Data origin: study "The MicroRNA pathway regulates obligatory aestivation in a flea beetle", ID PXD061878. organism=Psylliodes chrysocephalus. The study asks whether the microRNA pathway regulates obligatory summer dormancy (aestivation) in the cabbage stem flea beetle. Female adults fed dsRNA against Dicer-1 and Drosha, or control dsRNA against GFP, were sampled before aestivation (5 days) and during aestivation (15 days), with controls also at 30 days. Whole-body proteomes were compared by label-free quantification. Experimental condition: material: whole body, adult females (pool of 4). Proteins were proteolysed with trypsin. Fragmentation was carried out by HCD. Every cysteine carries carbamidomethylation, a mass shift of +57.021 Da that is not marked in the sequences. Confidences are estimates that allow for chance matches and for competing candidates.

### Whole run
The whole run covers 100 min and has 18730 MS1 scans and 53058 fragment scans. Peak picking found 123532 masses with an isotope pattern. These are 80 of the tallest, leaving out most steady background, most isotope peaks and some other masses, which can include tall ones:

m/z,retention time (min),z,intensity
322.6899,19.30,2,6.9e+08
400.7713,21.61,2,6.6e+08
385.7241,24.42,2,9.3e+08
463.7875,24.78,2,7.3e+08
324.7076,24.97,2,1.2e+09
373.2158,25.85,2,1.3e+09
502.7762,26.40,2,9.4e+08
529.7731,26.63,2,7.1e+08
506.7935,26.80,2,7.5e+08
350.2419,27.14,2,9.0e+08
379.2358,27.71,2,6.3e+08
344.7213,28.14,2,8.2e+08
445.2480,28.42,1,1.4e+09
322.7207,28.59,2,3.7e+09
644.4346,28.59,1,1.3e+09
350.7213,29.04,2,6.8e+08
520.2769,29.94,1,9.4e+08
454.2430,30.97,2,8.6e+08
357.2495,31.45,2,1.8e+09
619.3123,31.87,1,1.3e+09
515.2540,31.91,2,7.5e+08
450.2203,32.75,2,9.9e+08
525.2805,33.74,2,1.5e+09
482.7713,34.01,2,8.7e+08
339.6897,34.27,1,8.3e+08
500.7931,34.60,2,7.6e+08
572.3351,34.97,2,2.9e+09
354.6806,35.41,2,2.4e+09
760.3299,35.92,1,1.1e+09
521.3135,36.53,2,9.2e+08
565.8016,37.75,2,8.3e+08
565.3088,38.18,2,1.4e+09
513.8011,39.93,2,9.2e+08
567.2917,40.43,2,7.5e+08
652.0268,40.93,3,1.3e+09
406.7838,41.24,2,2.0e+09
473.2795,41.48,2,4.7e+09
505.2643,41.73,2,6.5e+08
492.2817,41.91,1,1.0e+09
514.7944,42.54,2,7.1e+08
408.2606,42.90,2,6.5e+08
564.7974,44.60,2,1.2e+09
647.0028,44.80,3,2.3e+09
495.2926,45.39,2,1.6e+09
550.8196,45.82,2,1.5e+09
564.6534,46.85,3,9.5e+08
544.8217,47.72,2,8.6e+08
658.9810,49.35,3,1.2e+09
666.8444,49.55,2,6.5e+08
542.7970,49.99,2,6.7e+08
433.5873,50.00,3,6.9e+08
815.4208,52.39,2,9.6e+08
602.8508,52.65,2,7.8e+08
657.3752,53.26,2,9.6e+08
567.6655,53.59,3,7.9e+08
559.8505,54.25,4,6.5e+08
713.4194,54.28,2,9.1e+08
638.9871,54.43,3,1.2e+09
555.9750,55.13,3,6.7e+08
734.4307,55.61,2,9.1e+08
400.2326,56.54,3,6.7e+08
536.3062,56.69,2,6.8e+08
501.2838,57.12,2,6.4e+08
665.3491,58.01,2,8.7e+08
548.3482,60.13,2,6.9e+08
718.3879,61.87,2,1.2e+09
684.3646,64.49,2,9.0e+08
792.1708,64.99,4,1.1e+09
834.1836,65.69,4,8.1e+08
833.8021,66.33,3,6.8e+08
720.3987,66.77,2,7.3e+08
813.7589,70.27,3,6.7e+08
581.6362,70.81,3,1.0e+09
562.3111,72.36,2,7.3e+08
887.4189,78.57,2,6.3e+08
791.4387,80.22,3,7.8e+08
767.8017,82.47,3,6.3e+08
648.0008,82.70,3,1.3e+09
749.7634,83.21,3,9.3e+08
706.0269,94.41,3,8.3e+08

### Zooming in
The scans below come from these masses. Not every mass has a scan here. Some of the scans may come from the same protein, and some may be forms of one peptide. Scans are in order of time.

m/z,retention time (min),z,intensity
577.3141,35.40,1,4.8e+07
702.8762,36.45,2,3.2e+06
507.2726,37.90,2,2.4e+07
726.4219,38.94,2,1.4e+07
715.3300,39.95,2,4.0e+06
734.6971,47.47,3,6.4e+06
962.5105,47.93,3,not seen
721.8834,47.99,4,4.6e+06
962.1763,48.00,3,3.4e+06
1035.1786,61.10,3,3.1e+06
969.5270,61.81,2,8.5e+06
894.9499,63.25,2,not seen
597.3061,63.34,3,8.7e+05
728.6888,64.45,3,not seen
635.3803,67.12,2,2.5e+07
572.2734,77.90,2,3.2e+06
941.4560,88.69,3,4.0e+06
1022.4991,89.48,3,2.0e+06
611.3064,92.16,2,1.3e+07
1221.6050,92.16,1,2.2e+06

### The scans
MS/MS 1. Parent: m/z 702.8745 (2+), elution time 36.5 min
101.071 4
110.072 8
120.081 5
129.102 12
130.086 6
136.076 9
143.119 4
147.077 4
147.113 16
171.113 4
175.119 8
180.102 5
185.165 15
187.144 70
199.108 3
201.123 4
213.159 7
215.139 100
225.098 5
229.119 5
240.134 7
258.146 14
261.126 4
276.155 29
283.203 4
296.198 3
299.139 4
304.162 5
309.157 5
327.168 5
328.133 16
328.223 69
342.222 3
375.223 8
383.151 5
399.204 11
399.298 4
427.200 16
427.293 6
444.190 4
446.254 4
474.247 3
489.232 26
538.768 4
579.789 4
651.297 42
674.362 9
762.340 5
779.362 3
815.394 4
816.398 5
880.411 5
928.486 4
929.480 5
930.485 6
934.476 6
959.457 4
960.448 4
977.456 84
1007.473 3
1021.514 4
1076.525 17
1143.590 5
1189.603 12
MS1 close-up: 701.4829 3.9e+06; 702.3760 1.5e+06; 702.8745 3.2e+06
Candidate: TIIVPTQPYDEK at M+1
Estimated confidence: high, 99%
Annotated peaks: 215.14 (b2), 977.46 (y8), 187.14 (a2), 328.22 (b3), 651.30 (y5), 276.16 (y2), 489.23 (y8++), 1076.53 (y9), 147.11 (y1), 185.17 (internal IV-CO), 258.15 (y2-H2O), 129.10 (y1-H2O), 1189.60 (y10), 136.08 (immonium Y), 213.16 (internal IV), 427.29 (b4), 130.09 (y1-NH3), 880.41 (y7), 327.17 (internal PTQ), 309.16 (internal PTQ-H2O), 101.07 (immonium Q), 399.30 (a4), 538.77 (y9++), 171.11 (internal PT-CO), 199.11 (internal PT), 779.36 (y6)

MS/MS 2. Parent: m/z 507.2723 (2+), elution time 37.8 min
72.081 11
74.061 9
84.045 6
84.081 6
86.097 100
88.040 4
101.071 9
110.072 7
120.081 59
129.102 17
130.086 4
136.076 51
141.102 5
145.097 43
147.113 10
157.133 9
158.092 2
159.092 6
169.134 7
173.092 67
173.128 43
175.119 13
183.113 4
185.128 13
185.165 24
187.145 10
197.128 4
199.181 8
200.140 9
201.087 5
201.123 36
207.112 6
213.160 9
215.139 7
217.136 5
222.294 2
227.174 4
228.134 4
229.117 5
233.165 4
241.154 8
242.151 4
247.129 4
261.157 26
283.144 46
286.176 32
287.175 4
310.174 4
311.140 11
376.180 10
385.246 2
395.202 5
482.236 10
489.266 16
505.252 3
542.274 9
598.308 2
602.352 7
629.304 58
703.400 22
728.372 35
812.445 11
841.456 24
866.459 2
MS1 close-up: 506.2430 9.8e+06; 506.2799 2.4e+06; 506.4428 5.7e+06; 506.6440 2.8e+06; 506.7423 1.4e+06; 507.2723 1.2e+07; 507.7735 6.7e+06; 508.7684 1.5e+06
Candidate: TALVSFGYR
Estimated confidence: high, 99%
Annotated peaks: 86.10 (immonium L/I), 173.09 (b2), 120.08 (immonium F), 629.30 (y5), 136.08 (immonium Y), 145.10 (a2), 728.37 (y6), 286.18 (b3), 185.17 (internal LV-CO), 841.46 (y7), 175.12 (y1), 185.13 (internal AL), 72.08 (immonium V), 74.06 (a1), 157.13 (internal AL-CO), 213.16 (internal LV), 542.27 (y4), 395.20 (y3), 158.09 (y1-NH3), 385.25 (b4)

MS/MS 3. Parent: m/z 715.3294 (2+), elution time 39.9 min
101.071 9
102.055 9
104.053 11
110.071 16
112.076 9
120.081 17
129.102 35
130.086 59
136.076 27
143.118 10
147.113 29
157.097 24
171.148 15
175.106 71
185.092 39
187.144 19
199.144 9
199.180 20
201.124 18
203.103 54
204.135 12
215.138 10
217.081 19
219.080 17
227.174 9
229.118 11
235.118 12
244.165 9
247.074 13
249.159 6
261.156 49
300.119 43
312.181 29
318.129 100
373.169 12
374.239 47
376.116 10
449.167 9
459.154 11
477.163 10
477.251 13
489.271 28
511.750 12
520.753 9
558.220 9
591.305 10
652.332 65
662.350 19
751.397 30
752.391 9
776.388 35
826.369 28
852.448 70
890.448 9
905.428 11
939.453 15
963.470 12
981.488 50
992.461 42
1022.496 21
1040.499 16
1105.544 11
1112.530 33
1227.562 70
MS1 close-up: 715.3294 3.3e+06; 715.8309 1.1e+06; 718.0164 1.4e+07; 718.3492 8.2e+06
Candidate: TTDMETVYDLGGK
Estimated confidence: high, 99%
Annotated peaks: 318.13 (b3), 175.11 (a2), 852.45 (y8), 1227.56 (y11), 652.33 (y6), 130.09 (y1-NH3), 203.10 (b2), 981.49 (y9), 261.16 (y3), 374.24 (y4), 300.12 (b3-H2O), 185.09 (b2-H2O), 129.10 (y1-H2O), 1112.53 (y10), 751.40 (y7), 147.11 (y1), 489.27 (y5), 136.08 (immonium Y), 217.08 (internal TD), 201.12 (internal TV), 219.08 (internal DM-CO), 247.07 (internal DM), 963.47 (y9-H2O), 204.14 (y2), 229.12 (internal DL), 104.05 (immonium M), 376.12 (internal DME), 477.16 (internal TDME), 102.06 (immonium E), 449.17 (b4)

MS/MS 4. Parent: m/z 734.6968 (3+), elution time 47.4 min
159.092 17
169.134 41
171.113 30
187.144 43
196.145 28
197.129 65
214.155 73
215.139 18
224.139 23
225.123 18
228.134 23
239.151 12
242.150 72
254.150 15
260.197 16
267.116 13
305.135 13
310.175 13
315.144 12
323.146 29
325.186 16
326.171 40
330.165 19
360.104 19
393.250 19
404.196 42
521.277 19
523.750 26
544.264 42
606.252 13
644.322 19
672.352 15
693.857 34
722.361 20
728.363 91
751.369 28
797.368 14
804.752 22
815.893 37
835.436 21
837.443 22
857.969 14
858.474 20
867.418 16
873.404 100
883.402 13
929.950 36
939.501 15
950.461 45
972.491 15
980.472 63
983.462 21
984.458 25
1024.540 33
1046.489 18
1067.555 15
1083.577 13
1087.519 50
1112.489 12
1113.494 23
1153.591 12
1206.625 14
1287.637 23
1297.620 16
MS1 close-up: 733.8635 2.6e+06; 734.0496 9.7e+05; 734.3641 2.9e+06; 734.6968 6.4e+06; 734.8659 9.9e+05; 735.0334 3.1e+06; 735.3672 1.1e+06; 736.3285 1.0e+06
Candidate: QLTLDEDVSLHDSNICTLK at M+1
Estimated confidence: high, 99%
Annotated peaks: 873.40 (y15++), 728.36 (parent-H2O+++), 214.16 (a2), 242.15 (b2), 197.13 (internal LT-H2O), 980.47 (y17++), 1087.52 (y9), 950.46 (y8), 187.14 (internal LT-CO), 544.26 (y9++), 326.17 (b3-NH3), 815.89 (y14++), 929.95 (y16++), 693.86 (y12++), 751.37 (y13++), 984.46 (b9-NH3), 224.14 (b2-H2O), 1287.64 (y11), 228.13 (internal NI), 835.44 (y7), 983.46 (b9-H2O), 521.28 (y4), 644.32 (y11++), 330.17 (internal TLD), 360.10 (internal DED), 215.14 (internal LT), 225.12 (b2-NH3), 260.20 (y2), 325.19 (b3-H2O), 797.37 (b7-H2O)

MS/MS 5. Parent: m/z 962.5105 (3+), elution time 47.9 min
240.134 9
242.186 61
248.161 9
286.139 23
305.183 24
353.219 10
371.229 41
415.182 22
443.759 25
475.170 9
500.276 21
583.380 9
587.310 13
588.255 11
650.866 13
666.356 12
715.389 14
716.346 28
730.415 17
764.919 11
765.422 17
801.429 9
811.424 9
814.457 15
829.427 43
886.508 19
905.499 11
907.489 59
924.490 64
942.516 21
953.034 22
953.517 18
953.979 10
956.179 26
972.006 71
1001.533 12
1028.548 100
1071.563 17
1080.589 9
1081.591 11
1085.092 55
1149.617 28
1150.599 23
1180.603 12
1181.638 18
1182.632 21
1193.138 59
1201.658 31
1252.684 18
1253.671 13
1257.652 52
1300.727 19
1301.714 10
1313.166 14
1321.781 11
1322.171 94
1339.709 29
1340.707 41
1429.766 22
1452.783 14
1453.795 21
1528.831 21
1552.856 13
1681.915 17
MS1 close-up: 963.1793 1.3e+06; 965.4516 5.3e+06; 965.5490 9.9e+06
Candidate: IKEESEIIEGEVVEVSIDRPATGVGTK at M+1
Estimated confidence: high, 99%
Annotated peaks: 1028.55 (y20++), 1322.17 (y25++), 972.01 (y19++), 242.19 (b2), 907.49 (y18++), 1193.14 (y23++), 1085.09 (y21++), 1257.65 (y24++), 829.43 (b7), 371.23 (b3), 1201.66 (y12), 716.35 (b6), 1149.62 (y22++), 956.18 (parent-H2O+++), 443.76 (y9++), 305.18 (y3), 286.14 (internal GEV), 1429.77 (y14), 415.18 (internal EGEV), 500.28 (b4), 942.52 (b8), 1528.83 (y15), 886.51 (y9), 1300.73 (y13), 765.42 (y15++ isotope), 730.42 (y8), 1071.56 (b9), 814.46 (y16++), 715.39 (y14++), 1313.17 (y25-H2O++), 650.87 (y13++), 587.31 (b5), 1001.53 (y10), 764.92 (y15++), 353.22 (b3-H2O), 248.16 (y2), 475.17 (internal EESE), 811.42 (b7-H2O)

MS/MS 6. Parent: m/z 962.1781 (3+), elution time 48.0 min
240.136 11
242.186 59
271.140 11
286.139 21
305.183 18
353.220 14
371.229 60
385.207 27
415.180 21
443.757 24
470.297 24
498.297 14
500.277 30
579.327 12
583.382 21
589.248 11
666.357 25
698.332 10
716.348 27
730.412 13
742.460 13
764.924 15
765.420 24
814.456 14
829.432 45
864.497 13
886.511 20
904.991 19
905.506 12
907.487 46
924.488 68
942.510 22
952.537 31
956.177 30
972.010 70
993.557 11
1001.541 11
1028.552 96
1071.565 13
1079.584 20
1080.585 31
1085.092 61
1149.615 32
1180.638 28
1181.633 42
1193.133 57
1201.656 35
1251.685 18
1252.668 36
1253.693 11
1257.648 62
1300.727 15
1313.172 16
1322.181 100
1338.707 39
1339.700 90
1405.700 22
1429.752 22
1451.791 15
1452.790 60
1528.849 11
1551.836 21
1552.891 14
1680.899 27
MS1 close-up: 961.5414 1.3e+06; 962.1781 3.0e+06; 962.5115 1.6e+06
Candidate: IKEESEIIEGEVVEVSIDRPATGVGTK
Estimated confidence: high, 99%
Annotated peaks: 1322.18 (y25++), 1028.55 (y20++), 972.01 (y19++), 924.49 (y26+++), 1257.65 (y24++), 1085.09 (y21++), 371.23 (b3), 242.19 (b2), 1193.13 (y23++), 907.49 (y18++), 829.43 (b7), 1201.66 (y12), 1149.62 (y22++), 500.28 (b4), 956.18 (parent-H2O+++), 716.35 (b6), 385.21 (internal GEVV), 765.42 (y15++ isotope), 443.76 (y9++), 942.51 (b8), 1429.75 (y14), 286.14 (internal GEV), 415.18 (internal EGEV), 886.51 (y9), 305.18 (y3), 1313.17 (y25-H2O++), 764.92 (y15++), 1300.73 (y13), 814.46 (y16++), 353.22 (b3-H2O), 1071.57 (b9), 730.41 (y8), 1001.54 (y10), 1528.85 (y15), 698.33 (b6-H2O)

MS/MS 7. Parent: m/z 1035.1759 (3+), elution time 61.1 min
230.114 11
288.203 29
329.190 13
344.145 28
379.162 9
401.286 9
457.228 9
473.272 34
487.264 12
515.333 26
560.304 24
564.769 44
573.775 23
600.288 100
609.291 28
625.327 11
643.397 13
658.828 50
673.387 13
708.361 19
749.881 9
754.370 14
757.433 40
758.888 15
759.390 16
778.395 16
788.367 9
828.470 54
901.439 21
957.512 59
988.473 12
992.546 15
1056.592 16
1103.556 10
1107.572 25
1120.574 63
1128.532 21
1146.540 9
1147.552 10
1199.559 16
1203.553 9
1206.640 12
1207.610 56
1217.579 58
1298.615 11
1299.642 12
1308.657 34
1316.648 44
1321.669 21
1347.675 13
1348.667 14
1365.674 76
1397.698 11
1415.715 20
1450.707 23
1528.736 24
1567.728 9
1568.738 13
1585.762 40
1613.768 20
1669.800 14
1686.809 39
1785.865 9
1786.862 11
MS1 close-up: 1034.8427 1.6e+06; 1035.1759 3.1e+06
Candidate: LPTQGQEFSGTAVVTGYGTSYEANQNILR at M+2
Estimated confidence: high, 98%
Annotated peaks: 1365.67 (y12), 1120.57 (y9), 957.51 (y8), 1217.58 (b12), 1207.61 (y10), 828.47 (y7), 1316.65 (b13), 1585.76 (y14), 757.43 (y6), 1686.81 (y15), 1308.66 (y11), 288.20 (y2), 515.33 (y4), 1528.74 (y13), 901.44 (b8), 1128.53 (b11-H2O), 1415.72 (b14), 1199.56 (b12-H2O), 754.37 (b7), 1348.67 (y12-H2O isotope), 1347.68 (y12-H2O), 1568.74 (y14-NH3), 988.47 (b9), 230.11 (internal TQ), 625.33 (b6), 1786.86 (y16 isotope), 1397.70 (b14-H2O), 1147.55 (b11 isotope), 1103.56 (y9-NH3), 379.16 (internal TGYG), 401.29 (y3), 1785.87 (y16), 1146.54 (b11)

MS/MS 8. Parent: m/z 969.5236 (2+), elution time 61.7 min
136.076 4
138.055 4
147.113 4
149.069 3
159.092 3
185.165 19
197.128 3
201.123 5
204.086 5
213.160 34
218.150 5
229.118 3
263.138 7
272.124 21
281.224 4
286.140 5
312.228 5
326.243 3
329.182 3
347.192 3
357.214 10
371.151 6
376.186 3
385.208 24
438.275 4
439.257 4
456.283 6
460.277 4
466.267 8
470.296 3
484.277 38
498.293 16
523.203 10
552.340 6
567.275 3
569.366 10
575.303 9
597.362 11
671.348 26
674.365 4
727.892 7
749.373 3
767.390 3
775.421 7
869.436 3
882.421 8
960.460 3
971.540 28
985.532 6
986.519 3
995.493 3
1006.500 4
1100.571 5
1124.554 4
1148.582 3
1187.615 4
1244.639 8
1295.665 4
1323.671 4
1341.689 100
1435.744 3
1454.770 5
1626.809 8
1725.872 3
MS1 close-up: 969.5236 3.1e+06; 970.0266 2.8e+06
Candidate: VIVGDLPGSEPVTVDIEAK
Estimated confidence: high, 99%
Annotated peaks: 1341.69 (y13), 484.28 (b5), 213.16 (b2), 971.54 (y9), 671.35 (y13++), 385.21 (internal IVGD), 272.12 (internal VGD), 185.17 (a2), 597.36 (b6), 569.37 (a6), 575.30 (y5), 1244.64 (y12), 1626.81 (y16), 466.27 (b5-H2O), 775.42 (y7), 727.89 (y14++), 456.28 (a5), 312.23 (b3), 286.14 (internal GDL), 218.15 (y2), 1454.77 (y14), 201.12 (y2-NH3), 147.11 (y1), 460.28 (y4), 1187.62 (y11), 1323.67 (y13-H2O), 674.37 (y6), 567.28 (internal PGSEPV), 229.12 (internal DL), 347.19 (y3), 329.18 (y3-H2O), 197.13 (internal PV)

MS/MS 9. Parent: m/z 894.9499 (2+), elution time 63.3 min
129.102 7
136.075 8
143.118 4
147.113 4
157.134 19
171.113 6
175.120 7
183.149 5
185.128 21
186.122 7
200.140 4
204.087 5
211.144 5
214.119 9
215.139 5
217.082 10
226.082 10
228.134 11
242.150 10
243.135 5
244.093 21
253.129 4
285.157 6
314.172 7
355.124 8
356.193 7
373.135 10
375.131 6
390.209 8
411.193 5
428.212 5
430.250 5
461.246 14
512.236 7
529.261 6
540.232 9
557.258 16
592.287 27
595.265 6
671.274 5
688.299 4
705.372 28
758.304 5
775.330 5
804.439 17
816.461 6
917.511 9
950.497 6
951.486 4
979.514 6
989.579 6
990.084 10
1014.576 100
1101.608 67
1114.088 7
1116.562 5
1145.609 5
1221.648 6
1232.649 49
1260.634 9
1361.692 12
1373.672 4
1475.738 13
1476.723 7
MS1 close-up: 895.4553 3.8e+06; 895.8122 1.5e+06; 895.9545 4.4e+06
Candidate: ALENEMSPIVIMATNR
Estimated confidence: high, 99%
Annotated peaks: 1014.58 (y9), 1101.61 (y10), 1232.65 (y11), 705.37 (y6), 592.29 (y5), 244.09 (internal EN), 185.13 (b2), 157.13 (a2), 804.44 (y7), 557.26 (b5), 461.25 (y4), 1475.74 (y13), 1361.69 (y12), 373.14 (internal ENE), 226.08 (internal EN-H2O), 540.23 (b5-NH3), 390.21 (y3), 355.12 (internal ENE-H2O), 314.17 (b3), 175.12 (y1), 375.13 (internal NEM), 529.26 (a5), 183.15 (internal PI-CO), 215.14 (internal LE-CO), 428.21 (b4), 211.14 (internal PI), 758.30 (b7-NH3), 243.14 (internal LE), 671.27 (b6-NH3), 775.33 (b7), 688.30 (b6)

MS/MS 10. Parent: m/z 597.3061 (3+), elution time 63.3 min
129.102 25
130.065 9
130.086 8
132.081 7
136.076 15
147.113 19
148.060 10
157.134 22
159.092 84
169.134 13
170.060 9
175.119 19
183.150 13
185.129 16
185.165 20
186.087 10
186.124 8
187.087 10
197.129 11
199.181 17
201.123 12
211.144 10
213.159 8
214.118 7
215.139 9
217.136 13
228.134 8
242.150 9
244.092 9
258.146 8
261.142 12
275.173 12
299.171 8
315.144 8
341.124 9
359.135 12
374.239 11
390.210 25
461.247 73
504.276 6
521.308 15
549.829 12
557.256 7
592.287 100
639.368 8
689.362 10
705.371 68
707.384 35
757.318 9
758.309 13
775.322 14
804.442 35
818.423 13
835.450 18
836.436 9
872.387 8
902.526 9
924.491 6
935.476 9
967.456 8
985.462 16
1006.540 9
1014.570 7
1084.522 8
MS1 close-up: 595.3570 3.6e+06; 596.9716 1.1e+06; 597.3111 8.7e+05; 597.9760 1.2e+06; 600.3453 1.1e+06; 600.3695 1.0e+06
Candidate: ALENEMSPIVIMATNR at M+1
Estimated confidence: high, 99%
Annotated peaks: 592.29 (y5), 461.25 (y4), 705.37 (y6), 804.44 (y7), 390.21 (y3), 157.13 (a2), 185.17 (internal IV-CO), 175.12 (y1), 985.46 (b9), 185.13 (b2), 775.32 (b7), 758.31 (b7-NH3), 183.15 (internal PI-CO), 211.14 (internal PI), 244.09 (internal EN), 757.32 (b7-H2O), 872.39 (b8), 213.16 (internal IV), 967.46 (b9-H2O), 1084.52 (b10), 1014.57 (y9), 557.26 (b5)

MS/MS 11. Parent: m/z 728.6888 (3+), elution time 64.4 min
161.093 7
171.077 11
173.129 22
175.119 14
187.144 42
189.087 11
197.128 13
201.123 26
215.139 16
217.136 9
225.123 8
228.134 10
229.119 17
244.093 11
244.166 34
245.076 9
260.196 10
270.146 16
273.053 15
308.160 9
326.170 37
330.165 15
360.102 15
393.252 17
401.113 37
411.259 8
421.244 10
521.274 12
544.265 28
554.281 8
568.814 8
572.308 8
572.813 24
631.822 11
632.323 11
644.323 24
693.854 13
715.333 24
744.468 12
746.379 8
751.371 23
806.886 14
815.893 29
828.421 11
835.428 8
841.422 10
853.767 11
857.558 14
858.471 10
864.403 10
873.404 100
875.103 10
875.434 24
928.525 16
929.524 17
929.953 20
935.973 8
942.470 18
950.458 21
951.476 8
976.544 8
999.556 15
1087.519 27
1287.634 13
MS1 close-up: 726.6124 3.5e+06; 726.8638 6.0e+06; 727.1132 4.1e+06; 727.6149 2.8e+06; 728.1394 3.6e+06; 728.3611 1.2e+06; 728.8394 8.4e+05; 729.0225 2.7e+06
Candidate: (pyro)-QLTLDEDVSLHDSNICTLK
Estimated confidence: high, 99%
Annotated peaks: 873.40 (y15++), 187.14 (internal LT-CO), 326.17 (b3), 815.89 (y14++), 544.27 (y9++), 1087.52 (y9), 201.12 (internal SL), 644.32 (y11++), 751.37 (y13++), 173.13 (internal SL-CO), 950.46 (y8), 929.95 (y16++), 229.12 (internal LD), 215.14 (internal LT), 330.17 (internal TLD), 360.10 (internal DED), 806.89 (y14-H2O++), 1287.63 (y11), 693.85 (y12++), 197.13 (a2), 521.27 (y4), 260.20 (y2), 864.40 (y15-H2O++), 421.24 (b4-H2O), 228.13 (internal NI), 308.16 (b3-H2O), 245.08 (internal DE), 554.28 (b5), 835.43 (y7), 225.12 (b2)

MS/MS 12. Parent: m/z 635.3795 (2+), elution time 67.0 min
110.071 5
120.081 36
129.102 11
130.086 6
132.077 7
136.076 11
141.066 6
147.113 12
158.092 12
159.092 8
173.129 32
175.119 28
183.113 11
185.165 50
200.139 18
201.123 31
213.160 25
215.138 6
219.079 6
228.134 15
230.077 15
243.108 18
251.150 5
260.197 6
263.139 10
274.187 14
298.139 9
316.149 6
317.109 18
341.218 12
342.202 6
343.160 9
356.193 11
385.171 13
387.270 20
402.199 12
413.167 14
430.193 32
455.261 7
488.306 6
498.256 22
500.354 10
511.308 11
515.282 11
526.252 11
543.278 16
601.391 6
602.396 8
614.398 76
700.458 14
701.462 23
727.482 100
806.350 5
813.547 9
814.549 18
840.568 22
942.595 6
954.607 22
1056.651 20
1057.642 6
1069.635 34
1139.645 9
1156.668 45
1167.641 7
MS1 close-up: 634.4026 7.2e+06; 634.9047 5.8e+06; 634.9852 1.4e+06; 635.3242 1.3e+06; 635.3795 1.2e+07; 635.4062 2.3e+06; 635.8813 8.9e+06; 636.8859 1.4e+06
Candidate: ISDNLINILVR
Estimated confidence: high, 99%
Annotated peaks: 727.48 (y6), 614.40 (y5), 1156.67 (y10), 1069.64 (y9), 430.19 (b4), 173.13 (a2), 201.12 (b2), 175.12 (y1), 954.61 (y8), 840.57 (y7), 387.27 (y3), 317.11 (internal SDN), 200.14 (internal NL-CO), 543.28 (b5), 228.13 (internal NL), 230.08 (internal DN), 413.17 (b4-NH3), 274.19 (y2), 402.20 (a4), 158.09 (y1-NH3), 341.22 (internal NLI), 515.28 (a5), 183.11 (b2-H2O), 526.25 (b5-NH3), 500.35 (y4), 1139.65 (y10-NH3), 343.16 (internal DNL), 298.14 (b3-H2O), 316.15 (b3)
Probable second peptide in the scan: VLNQIVLEVLK, charge 2, m/z 634.40; its peaks: 147.11 (y1), 213.16 (b2), 260.20 (y2), 455.26 (b4), 488.31 (y4), 601.39 (y5), 700.46 (y6), 813.55 (y7)

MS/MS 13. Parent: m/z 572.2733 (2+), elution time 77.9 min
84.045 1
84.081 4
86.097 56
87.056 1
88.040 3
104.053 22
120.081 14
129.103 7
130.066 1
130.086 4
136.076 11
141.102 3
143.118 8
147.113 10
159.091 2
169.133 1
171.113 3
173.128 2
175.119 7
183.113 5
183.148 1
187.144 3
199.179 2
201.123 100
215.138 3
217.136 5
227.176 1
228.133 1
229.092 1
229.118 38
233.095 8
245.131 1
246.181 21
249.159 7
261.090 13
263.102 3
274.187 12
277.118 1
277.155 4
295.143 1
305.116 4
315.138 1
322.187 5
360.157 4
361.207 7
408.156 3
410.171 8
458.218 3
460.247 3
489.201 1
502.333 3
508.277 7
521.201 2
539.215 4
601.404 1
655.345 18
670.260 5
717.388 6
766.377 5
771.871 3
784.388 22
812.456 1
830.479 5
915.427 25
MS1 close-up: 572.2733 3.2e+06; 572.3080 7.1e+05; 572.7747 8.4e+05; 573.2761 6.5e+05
Candidate: DLMEFFDVK
Estimated confidence: high, 99%
Annotated peaks: 201.12 (a2), 86.10 (immonium L/I), 229.12 (b2), 915.43 (y7), 104.05 (immonium M), 784.39 (y6), 246.18 (y2), 655.35 (y5), 120.08 (immonium F), 261.09 (internal ME), 147.11 (y1), 233.10 (internal ME-CO), 410.17 (internal FFD), 361.21 (y3), 508.28 (y4), 129.10 (y1-H2O), 217.14 (internal LM-CO), 766.38 (y6-H2O), 130.09 (y1-NH3), 360.16 (b3), 539.22 (internal EFFD), 84.08 (immonium K-NH3), 408.16 (internal MEF), 263.10 (internal FD), 458.22 (y7++), 88.04 (a1), 277.12 (internal EF), 245.13 (internal LM), 84.05 (immonium E-H2O), 295.14 (internal FF), 489.20 (b4)

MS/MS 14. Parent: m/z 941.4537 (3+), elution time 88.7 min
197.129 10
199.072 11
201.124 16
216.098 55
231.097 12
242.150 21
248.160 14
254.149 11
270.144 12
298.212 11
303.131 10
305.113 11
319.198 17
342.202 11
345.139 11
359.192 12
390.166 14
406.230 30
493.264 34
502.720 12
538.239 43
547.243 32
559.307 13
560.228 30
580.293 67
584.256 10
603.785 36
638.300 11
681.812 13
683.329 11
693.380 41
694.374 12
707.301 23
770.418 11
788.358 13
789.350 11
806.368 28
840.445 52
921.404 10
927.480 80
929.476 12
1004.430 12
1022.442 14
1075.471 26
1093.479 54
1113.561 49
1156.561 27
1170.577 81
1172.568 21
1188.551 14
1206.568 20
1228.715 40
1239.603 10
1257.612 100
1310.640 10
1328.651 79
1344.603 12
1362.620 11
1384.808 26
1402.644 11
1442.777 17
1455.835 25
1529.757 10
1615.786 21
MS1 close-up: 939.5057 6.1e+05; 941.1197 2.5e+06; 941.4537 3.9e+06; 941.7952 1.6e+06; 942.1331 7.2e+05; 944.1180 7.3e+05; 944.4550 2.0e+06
Candidate: SQSQEFVDTAISSLASGWSFLSSSATK at M+1
Estimated confidence: high, 99%
Annotated peaks: 1257.61 (y12), 1170.58 (y11), 927.48 (y9), 1328.65 (y13), 580.29 (y6), 216.10 (b2), 1093.48 (b10), 840.45 (y8), 1113.56 (y10), 693.38 (y7), 493.26 (y5), 406.23 (y4), 560.23 (b5), 806.37 (b7), 1075.47 (b10-H2O), 707.30 (b6), 1615.79 (y16), 1206.57 (b11), 319.20 (y3), 201.12 (internal IS), 248.16 (y2), 1022.44 (b9), 1188.55 (b11-H2O), 788.36 (b7-H2O), 1004.43 (b9-H2O), 359.19 (internal AISS), 345.14 (internal SQE), 789.35 (b7-NH3), 1362.62 (b13-H2O), 199.07 (b2-NH3), 1239.60 (y12-H2O), 921.40 (b8), 1310.64 (y13-H2O), 303.13 (b3)

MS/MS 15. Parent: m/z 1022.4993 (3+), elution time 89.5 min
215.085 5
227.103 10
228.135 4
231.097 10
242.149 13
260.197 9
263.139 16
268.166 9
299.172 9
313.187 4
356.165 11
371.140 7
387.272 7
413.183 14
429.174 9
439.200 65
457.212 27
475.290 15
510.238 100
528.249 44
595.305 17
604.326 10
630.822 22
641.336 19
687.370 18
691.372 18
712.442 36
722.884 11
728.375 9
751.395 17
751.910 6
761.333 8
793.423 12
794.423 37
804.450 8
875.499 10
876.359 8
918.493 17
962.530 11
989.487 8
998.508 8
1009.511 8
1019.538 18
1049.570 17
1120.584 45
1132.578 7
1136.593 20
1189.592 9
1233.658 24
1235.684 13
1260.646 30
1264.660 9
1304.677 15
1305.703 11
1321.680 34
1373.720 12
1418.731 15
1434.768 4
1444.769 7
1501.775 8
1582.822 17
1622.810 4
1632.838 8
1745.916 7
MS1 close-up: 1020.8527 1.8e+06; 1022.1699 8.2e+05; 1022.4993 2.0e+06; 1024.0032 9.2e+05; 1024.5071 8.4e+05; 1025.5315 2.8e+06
Candidate: no peptide assigned

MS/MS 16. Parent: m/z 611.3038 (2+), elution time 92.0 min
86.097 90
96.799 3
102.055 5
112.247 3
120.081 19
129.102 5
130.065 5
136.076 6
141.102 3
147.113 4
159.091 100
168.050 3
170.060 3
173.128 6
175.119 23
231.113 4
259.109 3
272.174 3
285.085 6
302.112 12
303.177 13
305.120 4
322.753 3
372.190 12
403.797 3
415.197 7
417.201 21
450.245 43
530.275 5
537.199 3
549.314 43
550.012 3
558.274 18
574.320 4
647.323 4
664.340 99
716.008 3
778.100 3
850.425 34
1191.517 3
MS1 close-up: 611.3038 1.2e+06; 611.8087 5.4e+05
Candidate: (pyro)-QFLWDVFQR
Estimated confidence: high, 99%
Annotated peaks: 159.09 (immonium W), 664.34 (y5), 86.10 (immonium L/I), 549.31 (y4), 450.25 (y3), 850.43 (y6), 175.12 (y1), 417.20 (y6-NH3++), 120.08 (immonium F), 558.27 (b4), 303.18 (y2), 302.11 (internal WD), 372.19 (b3), 415.20 (internal LWD), 530.28 (a4), 647.32 (y5-NH3), 231.11 (a2), 259.11 (b2)

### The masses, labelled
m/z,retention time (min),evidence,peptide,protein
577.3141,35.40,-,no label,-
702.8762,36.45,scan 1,TIIVPTQPYDEK at M+1,RuvB-like helicase (A0A9P0GEB5)
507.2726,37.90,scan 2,TALVSFGYR,Programmed cell death protein 6 (A0A9P0CQK9)
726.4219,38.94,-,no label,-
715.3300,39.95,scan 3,TTDMETVYDLGGK,RuvB-like helicase (A0A9P0GEB5)
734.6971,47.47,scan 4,QLTLDEDVSLHDSNICTLK at M+1,Peptidase S1 domain-containing protein (A0A9P0CK79)
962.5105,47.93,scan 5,IKEESEIIEGEVVEVSIDRPATGVGTK at M+1,RuvB-like helicase (A0A9P0GEB5)
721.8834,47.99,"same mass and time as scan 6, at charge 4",IKEESEIIEGEVVEVSIDRPATGVGTK,RuvB-like helicase (A0A9P0GEB5)
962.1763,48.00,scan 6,IKEESEIIEGEVVEVSIDRPATGVGTK,RuvB-like helicase (A0A9P0GEB5)
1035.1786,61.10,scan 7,LPTQGQEFSGTAVVTGYGTSYEANQNILR at M+2,Peptidase S1 domain-containing protein (A0A9P0CK79)
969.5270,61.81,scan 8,VIVGDLPGSEPVTVDIEAK,Peptidase S1 domain-containing protein (A0A9P0CK79)
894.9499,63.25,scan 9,ALENEMSPIVIMATNR,RuvB-like helicase (A0A9P0GEB5)
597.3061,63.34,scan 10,ALENEMSPIVIMATNR at M+1,RuvB-like helicase (A0A9P0GEB5)
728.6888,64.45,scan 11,(pyro)-QLTLDEDVSLHDSNICTLK,Peptidase S1 domain-containing protein (A0A9P0CK79)
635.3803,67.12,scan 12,ISDNLINILVR,Programmed cell death protein 6 (A0A9P0CQK9)
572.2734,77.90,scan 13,DLMEFFDVK,Large ribosomal subunit protein uL29m (A0A9P0GDB9)
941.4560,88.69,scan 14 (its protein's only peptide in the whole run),SQSQEFVDTAISSLASGWSFLSSSATK at M+1,ADP-ribosylation factor GTPase-activating protein 1 (A0A9P0CJV9) (rests on one peptide)
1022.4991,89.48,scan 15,no label,-
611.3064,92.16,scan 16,(pyro)-QFLWDVFQR,Programmed cell death protein 6 (A0A9P0CQK9)
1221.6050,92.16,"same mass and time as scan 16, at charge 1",(pyro)-QFLWDVFQR,Programmed cell death protein 6 (A0A9P0CQK9)

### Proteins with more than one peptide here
- Scans 1, 3, 5, 6, 9 and 10: 4 peptides of RuvB-like helicase (PSYICH_LOCUS12951, A0A9P0GEB5). These scans cover residues 130-156, 164-176, 314-329 and 353-364 of its 465 residues.
- Scans 2, 12 and 16: 3 peptides of Programmed cell death protein 6 (PSYICH_LOCUS5085, A0A9P0CQK9). These scans cover residues 12-20 and 103-122 of its 178 residues.
- Scans 4, 7, 8 and 11: 3 peptides of Peptidase S1 domain-containing protein (PSYICH_LOCUS1767, A0A9P0CK79). These scans cover residues 84-102, 137-165 and 184-202 of its 377 residues.